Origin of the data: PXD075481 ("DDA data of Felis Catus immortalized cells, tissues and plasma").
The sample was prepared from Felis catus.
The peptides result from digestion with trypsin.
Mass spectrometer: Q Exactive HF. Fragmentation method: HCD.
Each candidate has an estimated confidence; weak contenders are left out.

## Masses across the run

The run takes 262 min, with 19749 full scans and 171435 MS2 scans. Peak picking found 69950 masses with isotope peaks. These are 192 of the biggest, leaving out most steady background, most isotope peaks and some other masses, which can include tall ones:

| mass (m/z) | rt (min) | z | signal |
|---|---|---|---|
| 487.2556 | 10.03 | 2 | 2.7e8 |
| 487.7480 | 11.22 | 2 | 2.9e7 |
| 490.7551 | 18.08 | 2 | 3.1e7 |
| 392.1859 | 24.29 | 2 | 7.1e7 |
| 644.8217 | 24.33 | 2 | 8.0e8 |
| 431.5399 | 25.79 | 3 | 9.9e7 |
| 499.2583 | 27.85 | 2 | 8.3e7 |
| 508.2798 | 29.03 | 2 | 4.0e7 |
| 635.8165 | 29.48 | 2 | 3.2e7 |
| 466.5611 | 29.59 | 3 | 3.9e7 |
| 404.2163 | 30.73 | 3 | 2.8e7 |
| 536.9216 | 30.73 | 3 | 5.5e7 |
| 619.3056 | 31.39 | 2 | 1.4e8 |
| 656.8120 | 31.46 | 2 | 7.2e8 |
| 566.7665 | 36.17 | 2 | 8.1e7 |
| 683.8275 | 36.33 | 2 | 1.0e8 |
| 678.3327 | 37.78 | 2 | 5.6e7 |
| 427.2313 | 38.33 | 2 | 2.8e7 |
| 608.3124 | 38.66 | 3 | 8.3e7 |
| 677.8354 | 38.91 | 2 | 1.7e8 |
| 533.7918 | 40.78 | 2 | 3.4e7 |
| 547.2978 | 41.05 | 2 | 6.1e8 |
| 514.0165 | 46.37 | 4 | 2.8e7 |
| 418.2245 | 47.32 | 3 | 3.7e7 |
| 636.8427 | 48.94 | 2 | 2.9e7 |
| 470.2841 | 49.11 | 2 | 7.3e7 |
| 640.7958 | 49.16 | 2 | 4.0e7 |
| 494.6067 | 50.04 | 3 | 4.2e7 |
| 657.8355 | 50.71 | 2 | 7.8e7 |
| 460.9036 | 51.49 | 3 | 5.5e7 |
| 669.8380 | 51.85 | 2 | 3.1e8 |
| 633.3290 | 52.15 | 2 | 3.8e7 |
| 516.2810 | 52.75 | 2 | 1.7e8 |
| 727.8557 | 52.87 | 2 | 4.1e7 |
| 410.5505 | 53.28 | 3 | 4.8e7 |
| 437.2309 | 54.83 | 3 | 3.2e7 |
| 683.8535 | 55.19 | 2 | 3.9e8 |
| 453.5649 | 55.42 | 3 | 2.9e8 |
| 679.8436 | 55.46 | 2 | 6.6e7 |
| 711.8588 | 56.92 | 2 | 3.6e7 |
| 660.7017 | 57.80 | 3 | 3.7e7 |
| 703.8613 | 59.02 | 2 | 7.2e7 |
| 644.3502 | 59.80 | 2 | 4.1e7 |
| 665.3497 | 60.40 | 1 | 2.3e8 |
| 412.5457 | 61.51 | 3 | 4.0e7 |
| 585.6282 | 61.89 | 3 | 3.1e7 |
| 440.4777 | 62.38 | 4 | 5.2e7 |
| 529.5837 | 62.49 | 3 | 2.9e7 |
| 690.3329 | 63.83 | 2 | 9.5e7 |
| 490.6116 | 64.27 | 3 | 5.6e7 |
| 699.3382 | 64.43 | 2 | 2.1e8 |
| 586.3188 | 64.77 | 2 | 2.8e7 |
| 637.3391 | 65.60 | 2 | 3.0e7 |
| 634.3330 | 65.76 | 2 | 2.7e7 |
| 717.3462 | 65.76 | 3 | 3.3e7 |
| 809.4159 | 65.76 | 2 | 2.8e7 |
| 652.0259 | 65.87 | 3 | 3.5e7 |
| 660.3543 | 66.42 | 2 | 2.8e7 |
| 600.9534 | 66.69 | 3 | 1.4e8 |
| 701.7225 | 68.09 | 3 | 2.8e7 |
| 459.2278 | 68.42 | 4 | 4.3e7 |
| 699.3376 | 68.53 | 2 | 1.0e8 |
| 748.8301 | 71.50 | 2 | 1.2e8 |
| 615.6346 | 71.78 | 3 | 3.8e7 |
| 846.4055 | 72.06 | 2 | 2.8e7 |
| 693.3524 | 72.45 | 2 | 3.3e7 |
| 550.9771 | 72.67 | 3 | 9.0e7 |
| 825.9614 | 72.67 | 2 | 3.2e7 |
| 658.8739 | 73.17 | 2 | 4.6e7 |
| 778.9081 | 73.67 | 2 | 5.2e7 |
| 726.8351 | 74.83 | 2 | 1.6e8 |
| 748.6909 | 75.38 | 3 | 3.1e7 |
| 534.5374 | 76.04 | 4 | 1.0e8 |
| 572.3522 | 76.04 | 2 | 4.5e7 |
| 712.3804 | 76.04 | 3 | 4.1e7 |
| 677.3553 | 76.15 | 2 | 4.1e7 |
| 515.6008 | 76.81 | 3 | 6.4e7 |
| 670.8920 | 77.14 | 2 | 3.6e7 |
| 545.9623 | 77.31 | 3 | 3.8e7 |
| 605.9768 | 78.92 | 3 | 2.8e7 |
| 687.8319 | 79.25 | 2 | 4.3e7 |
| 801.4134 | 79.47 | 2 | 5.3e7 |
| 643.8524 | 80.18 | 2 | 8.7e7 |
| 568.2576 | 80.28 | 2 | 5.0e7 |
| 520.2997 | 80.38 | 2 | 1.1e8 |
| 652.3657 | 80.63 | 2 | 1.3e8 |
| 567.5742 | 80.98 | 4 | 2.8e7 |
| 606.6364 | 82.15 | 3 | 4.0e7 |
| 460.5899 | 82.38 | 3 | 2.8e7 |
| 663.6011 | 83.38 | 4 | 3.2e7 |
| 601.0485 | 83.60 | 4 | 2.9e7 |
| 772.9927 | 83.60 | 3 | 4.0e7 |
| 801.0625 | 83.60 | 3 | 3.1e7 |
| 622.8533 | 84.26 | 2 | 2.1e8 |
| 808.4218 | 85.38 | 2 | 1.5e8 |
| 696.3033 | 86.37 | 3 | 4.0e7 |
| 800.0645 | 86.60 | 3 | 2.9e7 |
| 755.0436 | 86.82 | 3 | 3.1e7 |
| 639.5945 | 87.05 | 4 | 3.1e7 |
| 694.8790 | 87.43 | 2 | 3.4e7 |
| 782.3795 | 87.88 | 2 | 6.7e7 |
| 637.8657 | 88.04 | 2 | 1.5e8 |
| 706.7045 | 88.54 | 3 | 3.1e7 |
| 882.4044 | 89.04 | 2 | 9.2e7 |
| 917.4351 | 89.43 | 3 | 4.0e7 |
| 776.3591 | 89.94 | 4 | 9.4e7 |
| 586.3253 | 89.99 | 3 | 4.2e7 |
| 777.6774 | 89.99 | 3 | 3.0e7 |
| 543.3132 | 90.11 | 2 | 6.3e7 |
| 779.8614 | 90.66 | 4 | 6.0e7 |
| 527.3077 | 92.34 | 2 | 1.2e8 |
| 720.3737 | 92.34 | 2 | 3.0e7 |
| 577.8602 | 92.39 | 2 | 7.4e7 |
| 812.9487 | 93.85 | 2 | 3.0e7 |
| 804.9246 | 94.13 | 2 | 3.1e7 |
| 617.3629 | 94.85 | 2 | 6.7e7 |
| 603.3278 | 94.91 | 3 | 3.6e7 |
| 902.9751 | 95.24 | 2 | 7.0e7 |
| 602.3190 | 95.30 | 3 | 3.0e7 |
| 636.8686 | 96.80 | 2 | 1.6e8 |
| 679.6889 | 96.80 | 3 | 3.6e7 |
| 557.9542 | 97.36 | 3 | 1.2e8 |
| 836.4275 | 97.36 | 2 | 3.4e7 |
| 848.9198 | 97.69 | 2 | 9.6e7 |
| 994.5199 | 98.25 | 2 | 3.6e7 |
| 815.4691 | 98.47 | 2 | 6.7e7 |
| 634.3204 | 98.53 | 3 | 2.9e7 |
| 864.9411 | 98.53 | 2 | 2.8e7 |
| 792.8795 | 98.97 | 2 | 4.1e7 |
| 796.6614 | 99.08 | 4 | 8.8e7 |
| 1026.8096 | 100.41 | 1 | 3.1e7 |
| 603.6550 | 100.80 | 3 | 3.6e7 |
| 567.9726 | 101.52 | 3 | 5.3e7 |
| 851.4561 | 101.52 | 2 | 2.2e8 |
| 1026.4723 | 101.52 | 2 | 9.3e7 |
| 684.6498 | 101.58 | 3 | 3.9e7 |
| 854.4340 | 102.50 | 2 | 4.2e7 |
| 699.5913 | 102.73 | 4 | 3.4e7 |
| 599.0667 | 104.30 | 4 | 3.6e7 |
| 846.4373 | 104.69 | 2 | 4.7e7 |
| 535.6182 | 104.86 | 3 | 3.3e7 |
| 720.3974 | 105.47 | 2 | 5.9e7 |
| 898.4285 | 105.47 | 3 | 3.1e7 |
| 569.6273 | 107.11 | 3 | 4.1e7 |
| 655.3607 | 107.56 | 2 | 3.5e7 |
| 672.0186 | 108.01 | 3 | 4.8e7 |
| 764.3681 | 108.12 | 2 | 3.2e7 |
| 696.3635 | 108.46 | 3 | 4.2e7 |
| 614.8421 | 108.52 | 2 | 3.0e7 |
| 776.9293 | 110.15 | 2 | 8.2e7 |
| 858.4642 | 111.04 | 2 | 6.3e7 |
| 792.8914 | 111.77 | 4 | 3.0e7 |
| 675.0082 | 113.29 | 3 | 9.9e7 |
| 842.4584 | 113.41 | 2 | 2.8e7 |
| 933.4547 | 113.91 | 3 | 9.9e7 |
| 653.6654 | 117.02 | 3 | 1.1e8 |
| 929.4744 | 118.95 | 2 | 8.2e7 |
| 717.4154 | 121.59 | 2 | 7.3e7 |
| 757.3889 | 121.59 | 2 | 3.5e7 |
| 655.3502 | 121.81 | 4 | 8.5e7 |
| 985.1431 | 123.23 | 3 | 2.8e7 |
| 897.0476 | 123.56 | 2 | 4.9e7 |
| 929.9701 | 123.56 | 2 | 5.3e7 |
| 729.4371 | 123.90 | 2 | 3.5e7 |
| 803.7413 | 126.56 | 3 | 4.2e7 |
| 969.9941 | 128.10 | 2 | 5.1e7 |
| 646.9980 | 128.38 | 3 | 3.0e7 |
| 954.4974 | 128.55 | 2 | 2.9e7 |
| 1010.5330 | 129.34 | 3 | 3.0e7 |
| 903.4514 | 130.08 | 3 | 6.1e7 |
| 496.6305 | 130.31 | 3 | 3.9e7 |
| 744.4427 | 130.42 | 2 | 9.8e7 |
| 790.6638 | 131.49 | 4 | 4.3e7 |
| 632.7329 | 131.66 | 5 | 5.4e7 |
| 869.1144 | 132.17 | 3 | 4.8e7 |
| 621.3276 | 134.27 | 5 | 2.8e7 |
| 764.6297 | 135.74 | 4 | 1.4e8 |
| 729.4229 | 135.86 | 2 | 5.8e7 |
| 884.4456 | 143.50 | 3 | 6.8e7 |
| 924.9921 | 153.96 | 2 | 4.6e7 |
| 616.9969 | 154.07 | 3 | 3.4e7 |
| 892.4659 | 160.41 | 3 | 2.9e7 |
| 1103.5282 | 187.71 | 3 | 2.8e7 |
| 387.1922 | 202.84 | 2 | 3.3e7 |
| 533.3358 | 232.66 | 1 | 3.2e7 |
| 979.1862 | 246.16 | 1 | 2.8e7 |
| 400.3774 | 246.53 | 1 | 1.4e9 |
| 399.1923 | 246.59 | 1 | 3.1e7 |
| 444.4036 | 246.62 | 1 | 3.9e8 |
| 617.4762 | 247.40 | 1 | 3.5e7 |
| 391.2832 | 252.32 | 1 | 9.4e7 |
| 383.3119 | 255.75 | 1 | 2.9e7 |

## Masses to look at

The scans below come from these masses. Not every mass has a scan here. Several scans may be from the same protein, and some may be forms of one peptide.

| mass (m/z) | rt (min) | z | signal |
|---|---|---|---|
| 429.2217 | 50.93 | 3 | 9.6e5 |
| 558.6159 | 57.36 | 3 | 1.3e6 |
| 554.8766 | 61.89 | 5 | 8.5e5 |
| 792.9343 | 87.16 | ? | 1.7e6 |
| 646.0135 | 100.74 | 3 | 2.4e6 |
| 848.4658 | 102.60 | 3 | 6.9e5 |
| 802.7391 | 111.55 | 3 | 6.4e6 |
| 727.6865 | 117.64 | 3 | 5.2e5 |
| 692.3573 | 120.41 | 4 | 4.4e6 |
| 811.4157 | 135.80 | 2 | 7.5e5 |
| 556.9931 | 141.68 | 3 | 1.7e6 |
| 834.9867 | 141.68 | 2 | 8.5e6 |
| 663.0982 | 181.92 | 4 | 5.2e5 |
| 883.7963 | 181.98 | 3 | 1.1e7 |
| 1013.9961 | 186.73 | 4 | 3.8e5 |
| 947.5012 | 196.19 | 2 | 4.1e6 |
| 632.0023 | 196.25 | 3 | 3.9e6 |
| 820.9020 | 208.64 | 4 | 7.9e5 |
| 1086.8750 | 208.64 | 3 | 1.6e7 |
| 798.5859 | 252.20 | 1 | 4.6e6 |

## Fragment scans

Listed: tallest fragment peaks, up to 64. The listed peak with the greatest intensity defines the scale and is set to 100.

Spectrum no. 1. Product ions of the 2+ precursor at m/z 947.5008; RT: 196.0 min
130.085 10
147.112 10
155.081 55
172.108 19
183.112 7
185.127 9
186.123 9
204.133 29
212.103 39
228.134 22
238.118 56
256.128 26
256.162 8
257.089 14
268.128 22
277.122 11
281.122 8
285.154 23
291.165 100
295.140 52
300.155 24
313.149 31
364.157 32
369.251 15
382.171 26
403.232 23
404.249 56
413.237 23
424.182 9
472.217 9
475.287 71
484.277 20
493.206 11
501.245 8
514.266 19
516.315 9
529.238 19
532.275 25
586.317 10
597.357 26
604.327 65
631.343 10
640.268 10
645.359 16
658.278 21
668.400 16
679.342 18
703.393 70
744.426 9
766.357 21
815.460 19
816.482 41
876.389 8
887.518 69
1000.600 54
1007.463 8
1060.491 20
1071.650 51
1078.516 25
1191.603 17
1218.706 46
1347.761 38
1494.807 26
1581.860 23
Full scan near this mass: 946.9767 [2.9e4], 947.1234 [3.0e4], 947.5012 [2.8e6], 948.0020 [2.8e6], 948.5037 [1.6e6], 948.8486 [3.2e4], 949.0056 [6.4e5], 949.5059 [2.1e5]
Best hit: GPGTSFEFALAIVEALSGK (prob. 99%)
Protein: DJ-1/PfpI domain-containing protein (PARK7, A0ABI7ZWL6)
Matched peaks:
130.085 → y1-NH3
147.112 → y1
155.081 → b2
185.127 → internal AL
186.123 → y2-H2O
204.133 → y2
212.103 → b3
238.118 → internal PGT-H2O
256.128 → internal PGT
285.154 → a4
291.165 → y3
295.140 → b4-H2O
300.155 → internal VEA
313.149 → b4
369.251 → internal ALAI
382.171 → b5-H2O
403.232 → internal FALA
404.249 → y4
413.237 → internal AIVE
424.182 → internal FEF
475.287 → y5
529.238 → b6-H2O
586.317 → y6-H2O
604.327 → y6
658.278 → b7-H2O
703.393 → y7
816.482 → y8
876.389 → b9-H2O
887.518 → y9
1000.600 → y10
1071.650 → y11
1078.516 → b11
1191.603 → b12
1218.706 → y12
1347.761 → y13
1494.807 → y14
1581.860 → y15

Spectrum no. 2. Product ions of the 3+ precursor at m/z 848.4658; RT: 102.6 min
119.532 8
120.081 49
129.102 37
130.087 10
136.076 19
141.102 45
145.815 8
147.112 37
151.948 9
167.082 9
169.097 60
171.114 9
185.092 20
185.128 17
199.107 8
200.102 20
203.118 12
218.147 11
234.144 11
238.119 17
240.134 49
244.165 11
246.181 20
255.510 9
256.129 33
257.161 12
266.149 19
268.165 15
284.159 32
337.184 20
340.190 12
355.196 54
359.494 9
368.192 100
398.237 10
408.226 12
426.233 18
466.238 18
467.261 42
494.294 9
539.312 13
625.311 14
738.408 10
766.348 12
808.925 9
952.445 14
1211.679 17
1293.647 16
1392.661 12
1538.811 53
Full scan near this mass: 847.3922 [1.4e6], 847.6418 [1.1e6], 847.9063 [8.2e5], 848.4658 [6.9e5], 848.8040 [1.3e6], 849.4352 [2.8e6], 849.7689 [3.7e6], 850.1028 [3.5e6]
Best hit: APSVALPAAQVPTEPGHFSVLLDVK (prob. 90%)
Protein: SHSP domain-containing protein (HSPB6, A0ABI7X2P6)
Matched peaks:
120.081 → Imm-F
129.102 → y1-H2O
130.087 → y1-NH3
141.102 → a2
147.112 → y1
167.082 → internal PS-H2O
169.097 → b2
171.114 → internal VA
185.092 → internal PS
185.128 → internal AL
199.107 → internal PT
200.102 → internal AQ
238.119 → b3-H2O
240.134 → internal PAA
246.181 → y2
256.129 → b3
266.149 → internal PSV-H2O
284.159 → internal PSV
337.184 → b4-H2O
355.196 → b4
368.192 → internal PAAQ
398.237 → a5
408.226 → b5-H2O
426.233 → b5
467.261 → internal PAAQV
539.312 → b6
625.311 → internal PGHFSV
1211.679 → y11
1538.811 → y14

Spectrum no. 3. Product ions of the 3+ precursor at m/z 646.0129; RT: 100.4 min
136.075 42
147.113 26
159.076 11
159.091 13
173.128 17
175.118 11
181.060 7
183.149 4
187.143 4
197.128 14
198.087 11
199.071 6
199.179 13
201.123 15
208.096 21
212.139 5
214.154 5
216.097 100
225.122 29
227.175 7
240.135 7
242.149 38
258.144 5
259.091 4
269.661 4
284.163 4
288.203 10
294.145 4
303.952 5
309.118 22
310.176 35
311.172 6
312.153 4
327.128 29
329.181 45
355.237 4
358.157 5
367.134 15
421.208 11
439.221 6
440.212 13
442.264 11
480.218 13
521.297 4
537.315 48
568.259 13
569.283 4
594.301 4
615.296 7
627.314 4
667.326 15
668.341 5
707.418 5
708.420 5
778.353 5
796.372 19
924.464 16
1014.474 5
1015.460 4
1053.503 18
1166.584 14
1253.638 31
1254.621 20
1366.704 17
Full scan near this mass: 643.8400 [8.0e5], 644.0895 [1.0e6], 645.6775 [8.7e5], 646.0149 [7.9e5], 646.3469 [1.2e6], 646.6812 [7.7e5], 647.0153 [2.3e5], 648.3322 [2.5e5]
Best hit: LQSQLLSLEKEVEEYK (prob. 50%); alternatively LQSQLLSIEKEVEEYK (prob. 50%)
Mass alone cannot separate the I and L versions.
Protein: dynamin GTPase (DNM1, A0ABI8ADH2)
Matched peaks (top candidate):
136.075 → Imm-Y
147.113 → y1
173.128 → internal LS-CO
198.087 → internal QS-H2O
199.179 → internal LL-CO
201.123 → internal LS
214.154 → a2
216.097 → internal QS
225.122 → b2-NH3
227.175 → internal LL
240.135 → internal EK-H2O
242.149 → b2
258.144 → internal EK
259.091 → internal EE
310.176 → y2
311.172 → b3-H2O
312.153 → b3-NH3
329.181 → b3
358.157 → internal EVE
421.208 → y3-H2O
439.221 → y3
440.212 → b4-NH3
442.264 → internal SQLL
568.259 → y4
627.314 → y10²⁺
667.326 → y5
778.353 → y6-H2O
796.372 → y6
924.464 → y7
1053.503 → y8
1166.584 → y9
1253.638 → y10
1366.704 → y11

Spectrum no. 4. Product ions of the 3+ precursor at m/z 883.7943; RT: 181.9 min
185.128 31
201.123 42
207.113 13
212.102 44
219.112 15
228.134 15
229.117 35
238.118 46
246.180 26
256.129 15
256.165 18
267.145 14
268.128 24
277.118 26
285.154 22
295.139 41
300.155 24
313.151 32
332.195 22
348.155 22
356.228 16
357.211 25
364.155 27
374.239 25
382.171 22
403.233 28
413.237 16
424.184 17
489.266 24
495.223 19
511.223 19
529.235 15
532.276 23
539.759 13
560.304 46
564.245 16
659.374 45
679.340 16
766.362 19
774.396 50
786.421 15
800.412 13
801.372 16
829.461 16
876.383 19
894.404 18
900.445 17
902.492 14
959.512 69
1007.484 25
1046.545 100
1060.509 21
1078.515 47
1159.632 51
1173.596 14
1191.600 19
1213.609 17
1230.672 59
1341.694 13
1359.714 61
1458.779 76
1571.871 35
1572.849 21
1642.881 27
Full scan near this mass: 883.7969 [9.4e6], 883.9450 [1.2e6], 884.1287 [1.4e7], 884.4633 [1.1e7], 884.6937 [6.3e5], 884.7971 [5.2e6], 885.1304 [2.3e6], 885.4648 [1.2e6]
Against scan 1, the neutral mass is about 755.37 Da heavier. Recurring here: scan 1's b3, b4, b11 and b12. Moved by the same mass: that scan's y1 to 902.492 (y8 here), y2 to 959.512 (y9 here), y3 to 1046.545 (y10 here), y4 to 1159.632 (y11 here), y5 to 1230.672 (y12 here).
Best hit: GPGTSFEFALAIVEALSGKDVADQVK (prob. 99%)
Protein: DJ-1/PfpI domain-containing protein (PARK7, A0ABI7ZWL6)
Matched peaks:
185.128 → internal AL
201.123 → internal LS
212.102 → b3
219.112 → internal FA
228.134 → internal QV
229.117 → internal VE
238.118 → internal PGT-H2O
246.180 → y2
256.129 → internal PGT
256.165 → internal ALA
277.118 → internal FE
285.154 → a4
295.139 → b4-H2O
300.155 → internal VEA
313.151 → b4
332.195 → internal FAL
348.155 → internal EFA
356.228 → y3-H2O
357.211 → y3-NH3
374.239 → y3
382.171 → b5-H2O
403.233 → internal FALA
413.237 → internal AIVE
424.184 → internal FEF
489.266 → y4
495.223 → internal FEFA
529.235 → b6-H2O
560.304 → y5
659.374 → y6
774.396 → y7
786.421 → y15²⁺
876.383 → b9-H2O
894.404 → b9
902.492 → y8
959.512 → y9
1007.484 → b10
1046.545 → y10
1060.509 → b11-H2O
1078.515 → b11
1159.632 → y11
1173.596 → b12-H2O
1191.600 → b12
1230.672 → y12
1341.694 → y13-H2O
1359.714 → y13
1458.779 → y14
1571.871 → y15
1642.881 → y16

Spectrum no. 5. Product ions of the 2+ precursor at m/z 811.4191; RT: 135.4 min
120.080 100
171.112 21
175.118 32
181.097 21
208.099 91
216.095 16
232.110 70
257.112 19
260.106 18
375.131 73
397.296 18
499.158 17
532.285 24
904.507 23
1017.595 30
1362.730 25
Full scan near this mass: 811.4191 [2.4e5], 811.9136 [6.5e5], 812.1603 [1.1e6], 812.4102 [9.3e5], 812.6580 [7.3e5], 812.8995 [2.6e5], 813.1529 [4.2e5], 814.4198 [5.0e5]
Best hit: C[Carbamidomethyl]VDMVISELISTVR (prob. 90%)
Protein: dynamin GTPase (DNM1, A0ABI8ADH2)
Matched peaks:
175.118 → y1
232.110 → a2
260.106 → b2
375.131 → b3
904.507 → y8
1017.595 → y9
1362.730 → y12

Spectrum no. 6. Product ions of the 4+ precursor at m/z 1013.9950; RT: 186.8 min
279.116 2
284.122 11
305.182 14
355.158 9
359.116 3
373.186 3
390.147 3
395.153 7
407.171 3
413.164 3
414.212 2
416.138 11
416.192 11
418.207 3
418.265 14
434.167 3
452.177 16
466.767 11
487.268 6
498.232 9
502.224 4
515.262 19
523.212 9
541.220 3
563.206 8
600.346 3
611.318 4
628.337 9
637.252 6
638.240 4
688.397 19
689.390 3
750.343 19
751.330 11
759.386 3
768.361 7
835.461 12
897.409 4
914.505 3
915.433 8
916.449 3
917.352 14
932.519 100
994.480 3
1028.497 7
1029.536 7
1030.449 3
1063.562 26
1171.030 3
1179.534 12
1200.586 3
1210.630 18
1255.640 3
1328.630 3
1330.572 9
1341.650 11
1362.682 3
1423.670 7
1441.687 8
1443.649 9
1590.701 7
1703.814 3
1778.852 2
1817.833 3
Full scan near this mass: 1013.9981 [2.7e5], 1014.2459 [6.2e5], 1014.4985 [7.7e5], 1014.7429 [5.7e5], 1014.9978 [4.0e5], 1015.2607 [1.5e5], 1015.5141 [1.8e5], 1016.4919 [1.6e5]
Best hit: EGPEGANLFIYHLPQEFGDQDILQMFMPFGNVISAK (prob. 90%)
Protein: RRM domain-containing protein (CELF2, A0ABI7XLR5)
Matched peaks:
279.116 → internal MF
284.122 → b3
305.182 → y3
355.158 → internal PQE
359.116 → internal DQD
395.153 → b4-H2O
407.171 → internal QMF
413.164 → b4
414.212 → internal IYH
416.138 → internal GDQD
416.192 → internal PFGN
418.207 → internal FGNV
418.265 → y4
452.177 → b5-H2O
466.767 → y9²⁺
502.224 → internal PQEF
515.262 → internal PFGNV
523.212 → b6-H2O
541.220 → b6
637.252 → b7-H2O
638.240 → b7-NH3
688.397 → y7
750.343 → b8-H2O
751.330 → b8-NH3
768.361 → b8
835.461 → y8
897.409 → b9-H2O
914.505 → y9-H2O
915.433 → b9
932.519 → y9
1028.497 → b10
1063.562 → y10
1171.030 → b21-NH3²⁺
1179.534 → b21²⁺
1210.630 → y11
1328.630 → b12
1341.650 → y12
1441.687 → b13
1778.852 → b16-NH3

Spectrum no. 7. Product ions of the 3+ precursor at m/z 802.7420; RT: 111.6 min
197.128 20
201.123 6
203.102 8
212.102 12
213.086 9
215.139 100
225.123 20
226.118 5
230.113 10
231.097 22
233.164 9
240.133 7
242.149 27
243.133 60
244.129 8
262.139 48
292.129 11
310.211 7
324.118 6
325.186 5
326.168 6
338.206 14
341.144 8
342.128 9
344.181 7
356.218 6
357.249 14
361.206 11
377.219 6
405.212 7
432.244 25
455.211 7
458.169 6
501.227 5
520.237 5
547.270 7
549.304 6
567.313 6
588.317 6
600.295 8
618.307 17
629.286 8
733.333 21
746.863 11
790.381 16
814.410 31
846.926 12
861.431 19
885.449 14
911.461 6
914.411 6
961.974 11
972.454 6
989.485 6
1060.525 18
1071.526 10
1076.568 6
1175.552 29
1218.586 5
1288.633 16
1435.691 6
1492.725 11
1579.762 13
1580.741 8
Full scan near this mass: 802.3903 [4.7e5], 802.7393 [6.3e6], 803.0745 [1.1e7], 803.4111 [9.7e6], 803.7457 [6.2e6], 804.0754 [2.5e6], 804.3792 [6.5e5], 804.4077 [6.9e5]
Best hit: ELLQTELSGFLDAQKDADAVDK (prob. 99%)
Protein: Protein S100-A1 (S100A1, A0ABI7WT76)
Matched peaks:
201.123 → internal LS
203.102 → internal TE-CO
212.102 → internal QT-H2O
213.086 → internal TE-H2O
215.139 → a2
225.123 → b2-H2O
230.113 → internal QT
231.097 → internal TE
242.149 → internal LQ
243.133 → b2
244.129 → y2-H2O
262.139 → y2
292.129 → internal SGF
338.206 → b3-H2O
344.181 → y3-NH3
356.218 → b3
361.206 → y3
405.212 → internal LSGF
432.244 → y4
547.270 → y5
567.313 → b5-H2O
600.295 → y6-H2O
618.307 → y6
733.333 → y7
746.863 → y14²⁺
790.381 → y15²⁺
846.926 → y16²⁺
861.431 → y8
961.974 → y18²⁺
972.454 → y9-NH3
989.485 → y9
1060.525 → y10
1175.552 → y11
1288.633 → y12
1435.691 → y13
1492.725 → y14
1579.762 → y15

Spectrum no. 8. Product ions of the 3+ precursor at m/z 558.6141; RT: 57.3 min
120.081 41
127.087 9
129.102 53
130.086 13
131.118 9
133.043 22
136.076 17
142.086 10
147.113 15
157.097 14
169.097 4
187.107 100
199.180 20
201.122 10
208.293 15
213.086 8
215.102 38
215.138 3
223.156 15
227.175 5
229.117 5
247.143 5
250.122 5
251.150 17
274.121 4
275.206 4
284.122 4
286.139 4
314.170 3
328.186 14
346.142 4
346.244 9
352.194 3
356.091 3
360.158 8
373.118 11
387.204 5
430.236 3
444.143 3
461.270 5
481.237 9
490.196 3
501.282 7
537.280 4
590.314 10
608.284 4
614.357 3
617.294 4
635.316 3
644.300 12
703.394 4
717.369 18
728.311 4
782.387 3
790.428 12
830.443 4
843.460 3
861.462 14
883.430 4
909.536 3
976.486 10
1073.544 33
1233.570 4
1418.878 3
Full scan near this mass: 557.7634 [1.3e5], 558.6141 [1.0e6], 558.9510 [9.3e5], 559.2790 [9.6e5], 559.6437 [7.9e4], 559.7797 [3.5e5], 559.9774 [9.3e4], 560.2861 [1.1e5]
Best hit: DVLIC[Carbamidomethyl]PDASLEDAKK (prob. 99%)
Protein: DJ-1/PfpI domain-containing protein (PARK7, A0ABI7ZWL6)
Matched peaks:
129.102 → y1-H2O
130.086 → y1-NH3
133.043 → Imm-C(cam)
147.113 → y1
187.107 → a2
199.180 → internal LI-CO
201.122 → internal SL
213.086 → internal PD
215.102 → b2
227.175 → internal LI
274.121 → internal IC[Carbamidomethyl]
275.206 → y2
284.122 → internal PDA
328.186 → b3
346.244 → y3
373.118 → internal C[Carbamidomethyl]PD
387.204 → y7-NH3²⁺
461.270 → y4
537.280 → y10²⁺
590.314 → y5
608.284 → y11-H2O²⁺
617.294 → y11²⁺
703.394 → y6
790.428 → y7
843.460 → y8-H2O
861.462 → y8
976.486 → y9
1073.544 → y10
1233.570 → y11

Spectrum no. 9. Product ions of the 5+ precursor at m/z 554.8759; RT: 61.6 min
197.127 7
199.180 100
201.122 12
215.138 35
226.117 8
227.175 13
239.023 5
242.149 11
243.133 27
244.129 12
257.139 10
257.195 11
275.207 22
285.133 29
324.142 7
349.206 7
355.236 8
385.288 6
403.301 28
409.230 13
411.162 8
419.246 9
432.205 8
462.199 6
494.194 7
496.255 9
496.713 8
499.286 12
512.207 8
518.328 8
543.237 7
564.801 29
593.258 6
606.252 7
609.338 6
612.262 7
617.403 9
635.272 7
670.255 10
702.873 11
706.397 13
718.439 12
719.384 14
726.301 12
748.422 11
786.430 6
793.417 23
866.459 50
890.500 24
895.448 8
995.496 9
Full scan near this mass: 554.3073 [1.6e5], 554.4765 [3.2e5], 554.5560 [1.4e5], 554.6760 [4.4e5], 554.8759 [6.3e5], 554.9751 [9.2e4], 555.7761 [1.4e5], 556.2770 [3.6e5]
Best hit: LIQFHFHWGSSDGQGSEHTVDKKK via the M+2 peak (prob. 80%); alternatively LIQFHFHWGSSDGQ[Deamidated]GSEHTVDKKK via the M+1 peak (prob. 5%)
The 1 Da shift has two readings: isotope or deamidation.
Protein: Carbonic anhydrase (CA2, A0ABI7XXQ5)
Matched peaks (top candidate):
199.180 → a2
227.175 → b2
257.195 → y2-H2O
275.207 → y2
355.236 → b3
385.288 → y3-H2O
403.301 → y3
411.162 → internal GSEH
419.246 → y7-H2O²⁺
432.205 → internal FHF
518.328 → y4
564.801 → y10²⁺
617.403 → y5
718.439 → y6
786.430 → b6

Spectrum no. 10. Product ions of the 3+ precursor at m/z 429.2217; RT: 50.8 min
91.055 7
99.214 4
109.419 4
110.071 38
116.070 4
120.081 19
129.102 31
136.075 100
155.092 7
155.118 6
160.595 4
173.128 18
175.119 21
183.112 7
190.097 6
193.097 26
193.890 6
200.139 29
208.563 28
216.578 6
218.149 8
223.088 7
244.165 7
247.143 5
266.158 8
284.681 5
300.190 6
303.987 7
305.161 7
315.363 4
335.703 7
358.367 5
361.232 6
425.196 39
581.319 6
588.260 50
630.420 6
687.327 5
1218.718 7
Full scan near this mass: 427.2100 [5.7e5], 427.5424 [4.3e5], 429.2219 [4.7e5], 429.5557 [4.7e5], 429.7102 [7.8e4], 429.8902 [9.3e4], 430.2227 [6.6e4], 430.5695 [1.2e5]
Best hit: HKLYGVYCFR (prob. 99%)
Protein: Hyaluronan and proteoglycan link protein 1 (HAPLN4, A0ABI7XVE4)
Matched peaks:
110.071 → Imm-H
120.081 → Imm-F
136.075 → Imm-Y
175.119 → y1
266.158 → b2
305.161 → y2-NH3
361.232 → b3-H2O
425.196 → y3
581.319 → b5-H2O
588.260 → y4
687.327 → y5

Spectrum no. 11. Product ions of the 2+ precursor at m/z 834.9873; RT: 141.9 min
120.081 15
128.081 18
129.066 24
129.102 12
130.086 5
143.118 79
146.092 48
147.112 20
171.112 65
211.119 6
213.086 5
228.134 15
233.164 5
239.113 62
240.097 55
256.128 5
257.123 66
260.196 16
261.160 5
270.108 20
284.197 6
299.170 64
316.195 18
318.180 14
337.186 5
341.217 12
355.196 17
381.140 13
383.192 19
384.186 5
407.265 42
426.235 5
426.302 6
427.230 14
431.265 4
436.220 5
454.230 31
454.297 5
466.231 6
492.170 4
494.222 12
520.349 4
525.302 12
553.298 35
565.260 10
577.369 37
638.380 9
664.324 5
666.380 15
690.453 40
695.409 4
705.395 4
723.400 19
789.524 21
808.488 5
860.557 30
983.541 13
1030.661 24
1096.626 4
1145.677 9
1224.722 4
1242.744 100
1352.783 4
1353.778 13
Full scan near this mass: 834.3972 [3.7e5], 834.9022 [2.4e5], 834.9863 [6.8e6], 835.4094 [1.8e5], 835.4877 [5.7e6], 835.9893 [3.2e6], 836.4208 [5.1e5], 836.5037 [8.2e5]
Best hit: AVQQPDGLAVLGIFLK (prob. 99%)
Protein: Carbonic anhydrase (CA2, A0ABI7XXQ5)
Matched peaks:
120.081 → Imm-F
129.102 → y1-H2O
130.086 → y1-NH3
143.118 → a2
147.112 → y1
171.112 → b2
213.086 → internal PD
228.134 → internal VQ
233.164 → internal IF-CO
257.123 → internal QQ
260.196 → y2
261.160 → internal IF
270.108 → internal PDG
284.197 → internal LAV
299.170 → b3
318.180 → internal GIF
341.217 → internal GLAV
383.192 → internal PDGL
407.265 → y3
427.230 → b4
431.265 → internal LGIF
454.230 → internal PDGLA
520.349 → y4
553.298 → internal PDGLAV
577.369 → y5
690.453 → y6
789.524 → y7
860.557 → y8
1030.661 → y10
1224.722 → y12-H2O
1242.744 → y12
1352.783 → y13-H2O
1353.778 → y13-NH3

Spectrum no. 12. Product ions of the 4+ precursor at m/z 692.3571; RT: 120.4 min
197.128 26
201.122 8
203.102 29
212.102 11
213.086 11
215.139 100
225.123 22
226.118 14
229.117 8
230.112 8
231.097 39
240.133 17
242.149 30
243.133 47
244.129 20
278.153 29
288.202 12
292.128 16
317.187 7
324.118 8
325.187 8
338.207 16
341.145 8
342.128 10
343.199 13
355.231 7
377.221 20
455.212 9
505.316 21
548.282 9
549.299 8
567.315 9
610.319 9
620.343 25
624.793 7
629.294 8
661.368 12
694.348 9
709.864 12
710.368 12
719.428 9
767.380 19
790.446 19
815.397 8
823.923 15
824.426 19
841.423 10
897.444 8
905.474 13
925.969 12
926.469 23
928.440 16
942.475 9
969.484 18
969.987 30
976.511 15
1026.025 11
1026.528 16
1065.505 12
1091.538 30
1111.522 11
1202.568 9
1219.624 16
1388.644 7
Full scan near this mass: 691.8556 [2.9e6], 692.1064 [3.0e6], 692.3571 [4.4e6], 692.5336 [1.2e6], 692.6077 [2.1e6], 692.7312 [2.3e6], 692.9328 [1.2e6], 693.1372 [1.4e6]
Best hit: ELLQTELSGFLDAQKDADAVDKVMK via the M+2 peak (prob. 98%)
Protein: Protein S100-A1 (S100A1, A0ABI7WT76)
Matched peaks:
201.122 → internal LS
203.102 → internal TE-CO
212.102 → internal QT-H2O
213.086 → internal TE-H2O
215.139 → a2
225.123 → b2-H2O
229.117 → internal LD
230.112 → internal QT
231.097 → internal TE
242.149 → internal LQ
243.133 → b2
244.129 → internal KD
278.153 → y2
292.128 → internal SGF
325.187 → internal LQT-H2O
338.207 → b3-H2O
343.199 → internal LQT
355.231 → internal LLQ
377.221 → y3
505.316 → y4
567.315 → b5-H2O
610.319 → y11²⁺
620.343 → y5
709.864 → y13²⁺
710.368 → y13²⁺ isotope
767.380 → y14²⁺
790.446 → y7
823.923 → y15²⁺
824.426 → y15²⁺ isotope
841.423 → y23³⁺
905.474 → y8
925.969 → y17²⁺
926.469 → y17²⁺ isotope
969.484 → y18²⁺
969.987 → y18²⁺ isotope
976.511 → y9
1026.025 → y19²⁺
1026.528 → y19²⁺ isotope
1091.538 → y10
1219.624 → y11

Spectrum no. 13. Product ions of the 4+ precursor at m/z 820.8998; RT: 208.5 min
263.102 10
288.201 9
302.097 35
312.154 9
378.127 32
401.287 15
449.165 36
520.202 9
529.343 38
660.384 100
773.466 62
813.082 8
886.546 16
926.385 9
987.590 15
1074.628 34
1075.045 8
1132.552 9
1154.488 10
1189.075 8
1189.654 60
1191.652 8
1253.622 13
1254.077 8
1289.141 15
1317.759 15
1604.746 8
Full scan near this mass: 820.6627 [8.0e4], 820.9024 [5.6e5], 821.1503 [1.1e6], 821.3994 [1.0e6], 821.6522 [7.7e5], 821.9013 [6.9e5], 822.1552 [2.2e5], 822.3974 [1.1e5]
Best hit: AAFDDAIAELDTLSEESYKDSTLIMQLLR with a sodium ion in place of a proton (+21.982 Da); the site is not settled (prob. 90%)
Protein: 14-3-3 domain-containing protein (YWHAE, A0ABI8AMK1)
Matched peaks:
263.102 → internal FD
288.201 → y2
302.097 → internal DDA
378.127 → internal FDD
401.287 → y3
449.165 → internal AFDD
520.202 → b5
529.343 → y4
660.384 → y5
773.466 → y6
886.546 → y7
987.590 → y8
1074.628 → y9
1075.045 → y18²⁺
1132.552 → y19²⁺
1189.654 → y10
1253.622 → y21²⁺
1289.141 → y22²⁺
1317.759 → y11

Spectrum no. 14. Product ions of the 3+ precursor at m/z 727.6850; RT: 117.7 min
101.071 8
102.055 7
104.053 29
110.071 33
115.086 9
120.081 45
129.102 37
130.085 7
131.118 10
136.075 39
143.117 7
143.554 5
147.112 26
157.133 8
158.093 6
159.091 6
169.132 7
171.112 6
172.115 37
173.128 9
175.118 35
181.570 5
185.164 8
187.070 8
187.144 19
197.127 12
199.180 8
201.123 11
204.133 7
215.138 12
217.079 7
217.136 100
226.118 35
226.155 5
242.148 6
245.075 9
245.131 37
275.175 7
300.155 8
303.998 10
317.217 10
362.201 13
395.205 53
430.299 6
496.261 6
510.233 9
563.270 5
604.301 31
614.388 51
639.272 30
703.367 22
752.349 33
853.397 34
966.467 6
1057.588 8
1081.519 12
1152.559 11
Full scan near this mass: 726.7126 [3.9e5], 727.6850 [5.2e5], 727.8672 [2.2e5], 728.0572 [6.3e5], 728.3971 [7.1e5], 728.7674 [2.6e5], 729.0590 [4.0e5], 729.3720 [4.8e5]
Best hit: GGSDNDASLVIADLTLEDYGR (prob. 90%)
Protein: Hyaluronan and proteoglycan link protein 1 (HAPLN4, A0ABI7XVE4)
Matched peaks:
102.055 → Imm-E
136.075 → Imm-Y
158.093 → y1-NH3
175.118 → y1
300.155 → internal IAD
395.205 → y3
510.233 → y4
639.272 → y5
752.349 → y6
853.397 → y7
1081.519 → y9
1152.559 → y10

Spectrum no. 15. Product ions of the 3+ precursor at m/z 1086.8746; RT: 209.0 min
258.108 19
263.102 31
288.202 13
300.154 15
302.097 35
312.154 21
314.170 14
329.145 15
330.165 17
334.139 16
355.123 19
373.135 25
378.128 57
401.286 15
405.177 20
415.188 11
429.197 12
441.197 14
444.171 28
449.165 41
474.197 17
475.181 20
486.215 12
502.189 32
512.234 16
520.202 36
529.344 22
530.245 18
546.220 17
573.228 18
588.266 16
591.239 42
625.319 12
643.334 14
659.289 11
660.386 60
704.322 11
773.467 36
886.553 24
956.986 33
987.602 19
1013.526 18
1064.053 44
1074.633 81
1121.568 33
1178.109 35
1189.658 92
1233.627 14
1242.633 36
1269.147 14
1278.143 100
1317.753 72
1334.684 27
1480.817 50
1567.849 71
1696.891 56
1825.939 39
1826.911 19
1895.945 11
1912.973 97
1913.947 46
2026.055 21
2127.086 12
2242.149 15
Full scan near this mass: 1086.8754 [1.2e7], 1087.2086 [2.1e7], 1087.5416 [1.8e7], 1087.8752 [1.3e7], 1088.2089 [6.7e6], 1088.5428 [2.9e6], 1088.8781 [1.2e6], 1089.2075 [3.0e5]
Against scan 13, this peptide measures about 21.97 Da lighter. Recurring here: that scan's y4, y5, y6, y7, y8, y9, y10 and y11. Moved by the same mass, divided by the ion's charge: that scan's y18²⁺ to 1064.053, y19²⁺ to 1121.568, y21²⁺ to 1242.633, y22²⁺ to 1278.143.
Best hit: AAFDDAIAELDTLSEESYKDSTLIMQLLR (prob. 99%)
Protein: 14-3-3 domain-containing protein (YWHAE, A0ABI8AMK1)
Matched peaks:
263.102 → internal FD
288.202 → y2
300.154 → internal DAI
302.097 → internal DDA
312.154 → internal LDT-H2O
314.170 → internal IAE
330.165 → internal LDT
334.139 → internal AFD
378.128 → internal FDD
401.286 → y3
405.177 → b4
429.197 → internal AELD
449.165 → internal AFDD
502.189 → b5-H2O
520.202 → b5
529.344 → y4
573.228 → b6-H2O
591.239 → b6
660.386 → y5
704.322 → b7
773.467 → y6
886.553 → y7
956.986 → y16²⁺
987.602 → y8
1013.526 → y17²⁺
1064.053 → y18²⁺
1074.633 → y9
1121.568 → y19²⁺
1178.109 → y20²⁺
1189.658 → y10
1233.627 → y21-H2O²⁺
1242.633 → y21²⁺
1269.147 → y22-H2O²⁺
1278.143 → y22²⁺
1317.753 → y11
1334.684 → y23²⁺
1480.817 → y12
1567.849 → y13
1696.891 → y14
1825.939 → y15
1895.945 → y16-NH3
1912.973 → y16
2026.055 → y17
2127.086 → y18

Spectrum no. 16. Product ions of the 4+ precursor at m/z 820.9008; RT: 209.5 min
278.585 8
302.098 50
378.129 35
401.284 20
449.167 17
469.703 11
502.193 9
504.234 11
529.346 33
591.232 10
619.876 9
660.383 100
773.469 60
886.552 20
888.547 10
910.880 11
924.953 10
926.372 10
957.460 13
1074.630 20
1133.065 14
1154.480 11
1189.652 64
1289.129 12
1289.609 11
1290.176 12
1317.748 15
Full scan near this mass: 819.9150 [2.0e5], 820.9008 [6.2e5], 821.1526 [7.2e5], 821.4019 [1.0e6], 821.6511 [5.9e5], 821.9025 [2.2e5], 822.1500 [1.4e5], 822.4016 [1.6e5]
Best hit: AAFDDAIAELDTLSEESYKDSTLIMQLLR and a sodium ion in place of a proton (+21.982 Da), position not fixed by the fragments (prob. 40%)
Protein: 14-3-3 domain-containing protein (YWHAE, A0ABI8AMK1), if the peptide is right
Matched peaks:
302.098 → internal DDA
378.129 → internal FDD
401.284 → y3
502.193 → b5-H2O
529.346 → y4
591.232 → b6
660.383 → y5
773.469 → y6
886.552 → y7
926.372 → b9
1074.630 → y9
1154.480 → b11
1189.652 → y10
1289.129 → y22²⁺
1317.748 → y11

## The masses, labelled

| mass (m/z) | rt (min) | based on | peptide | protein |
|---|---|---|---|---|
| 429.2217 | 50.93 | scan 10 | HKLYGVYCFR | HAPLN4 |
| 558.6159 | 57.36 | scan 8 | DVLIC[Carbamidomethyl]PDASLEDAKK | PARK7 |
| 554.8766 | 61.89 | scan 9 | LIQFHFHWGSSDGQGSEHTVDKKK via the M+2 peak (uncertain) | CA2 |
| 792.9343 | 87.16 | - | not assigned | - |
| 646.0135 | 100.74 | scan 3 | LQSQLLSLEKEVEEYK (I or L uncertain) | DNM1 |
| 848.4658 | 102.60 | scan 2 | APSVALPAAQVPTEPGHFSVLLDVK | HSPB6 |
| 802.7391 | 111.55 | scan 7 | ELLQTELSGFLDAQKDADAVDK | S100A1 |
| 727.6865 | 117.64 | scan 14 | GGSDNDASLVIADLTLEDYGR | HAPLN4 |
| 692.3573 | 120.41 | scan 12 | ELLQTELSGFLDAQKDADAVDKVMK via the M+2 peak | S100A1 |
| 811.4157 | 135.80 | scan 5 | C[Carbamidomethyl]VDMVISELISTVR | DNM1 |
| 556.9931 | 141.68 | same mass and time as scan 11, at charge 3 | AVQQPDGLAVLGIFLK | CA2 |
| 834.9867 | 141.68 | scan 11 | AVQQPDGLAVLGIFLK | CA2 |
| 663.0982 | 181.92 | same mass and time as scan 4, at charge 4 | GPGTSFEFALAIVEALSGKDVADQVK | PARK7 |
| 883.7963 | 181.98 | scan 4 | GPGTSFEFALAIVEALSGKDVADQVK | PARK7 |
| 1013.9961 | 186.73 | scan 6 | EGPEGANLFIYHLPQEFGDQDILQMFMPFGNVISAK | CELF2 |
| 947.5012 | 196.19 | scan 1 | GPGTSFEFALAIVEALSGK | PARK7 |
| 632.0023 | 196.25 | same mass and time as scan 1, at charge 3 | GPGTSFEFALAIVEALSGK | PARK7 |
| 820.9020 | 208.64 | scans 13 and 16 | AAFDDAIAELDTLSEESYKDSTLIMQLLR with a sodium ion in place of a proton (+21.982 Da); the site is not settled | YWHAE |
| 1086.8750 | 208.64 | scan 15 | AAFDDAIAELDTLSEESYKDSTLIMQLLR | YWHAE |
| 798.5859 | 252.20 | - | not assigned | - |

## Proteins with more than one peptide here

- Scans 1, 4 and 8: 3 peptides of DJ-1/PfpI domain-containing protein (PARK7, A0ABI7ZWL6). These scans cover residues 49-63 and 137-162 of its 169 residues.
- Scans 3 and 5: 2 peptides of dynamin GTPase (DNM1, A0ABI8ADH2). These scans cover residues 300-315 and 427-440 of its 867 residues.
- Scans 7 and 12: 2 peptides of Protein S100-A1 (S100A1, A0ABI7WT76). These scans cover residues 196-220 of its 254 residues.
- Scans 9 and 11: 2 peptides of Carbonic anhydrase (CA2, A0ABI7XXQ5). These scans cover residues 93-116 and 136-151 of its 263 residues.
- Scans 10 and 14: 2 peptides of Hyaluronan and proteoglycan link protein 1 (HAPLN4, A0ABI7XVE4). These scans cover residues 139-159 and 365-374 of its 377 residues.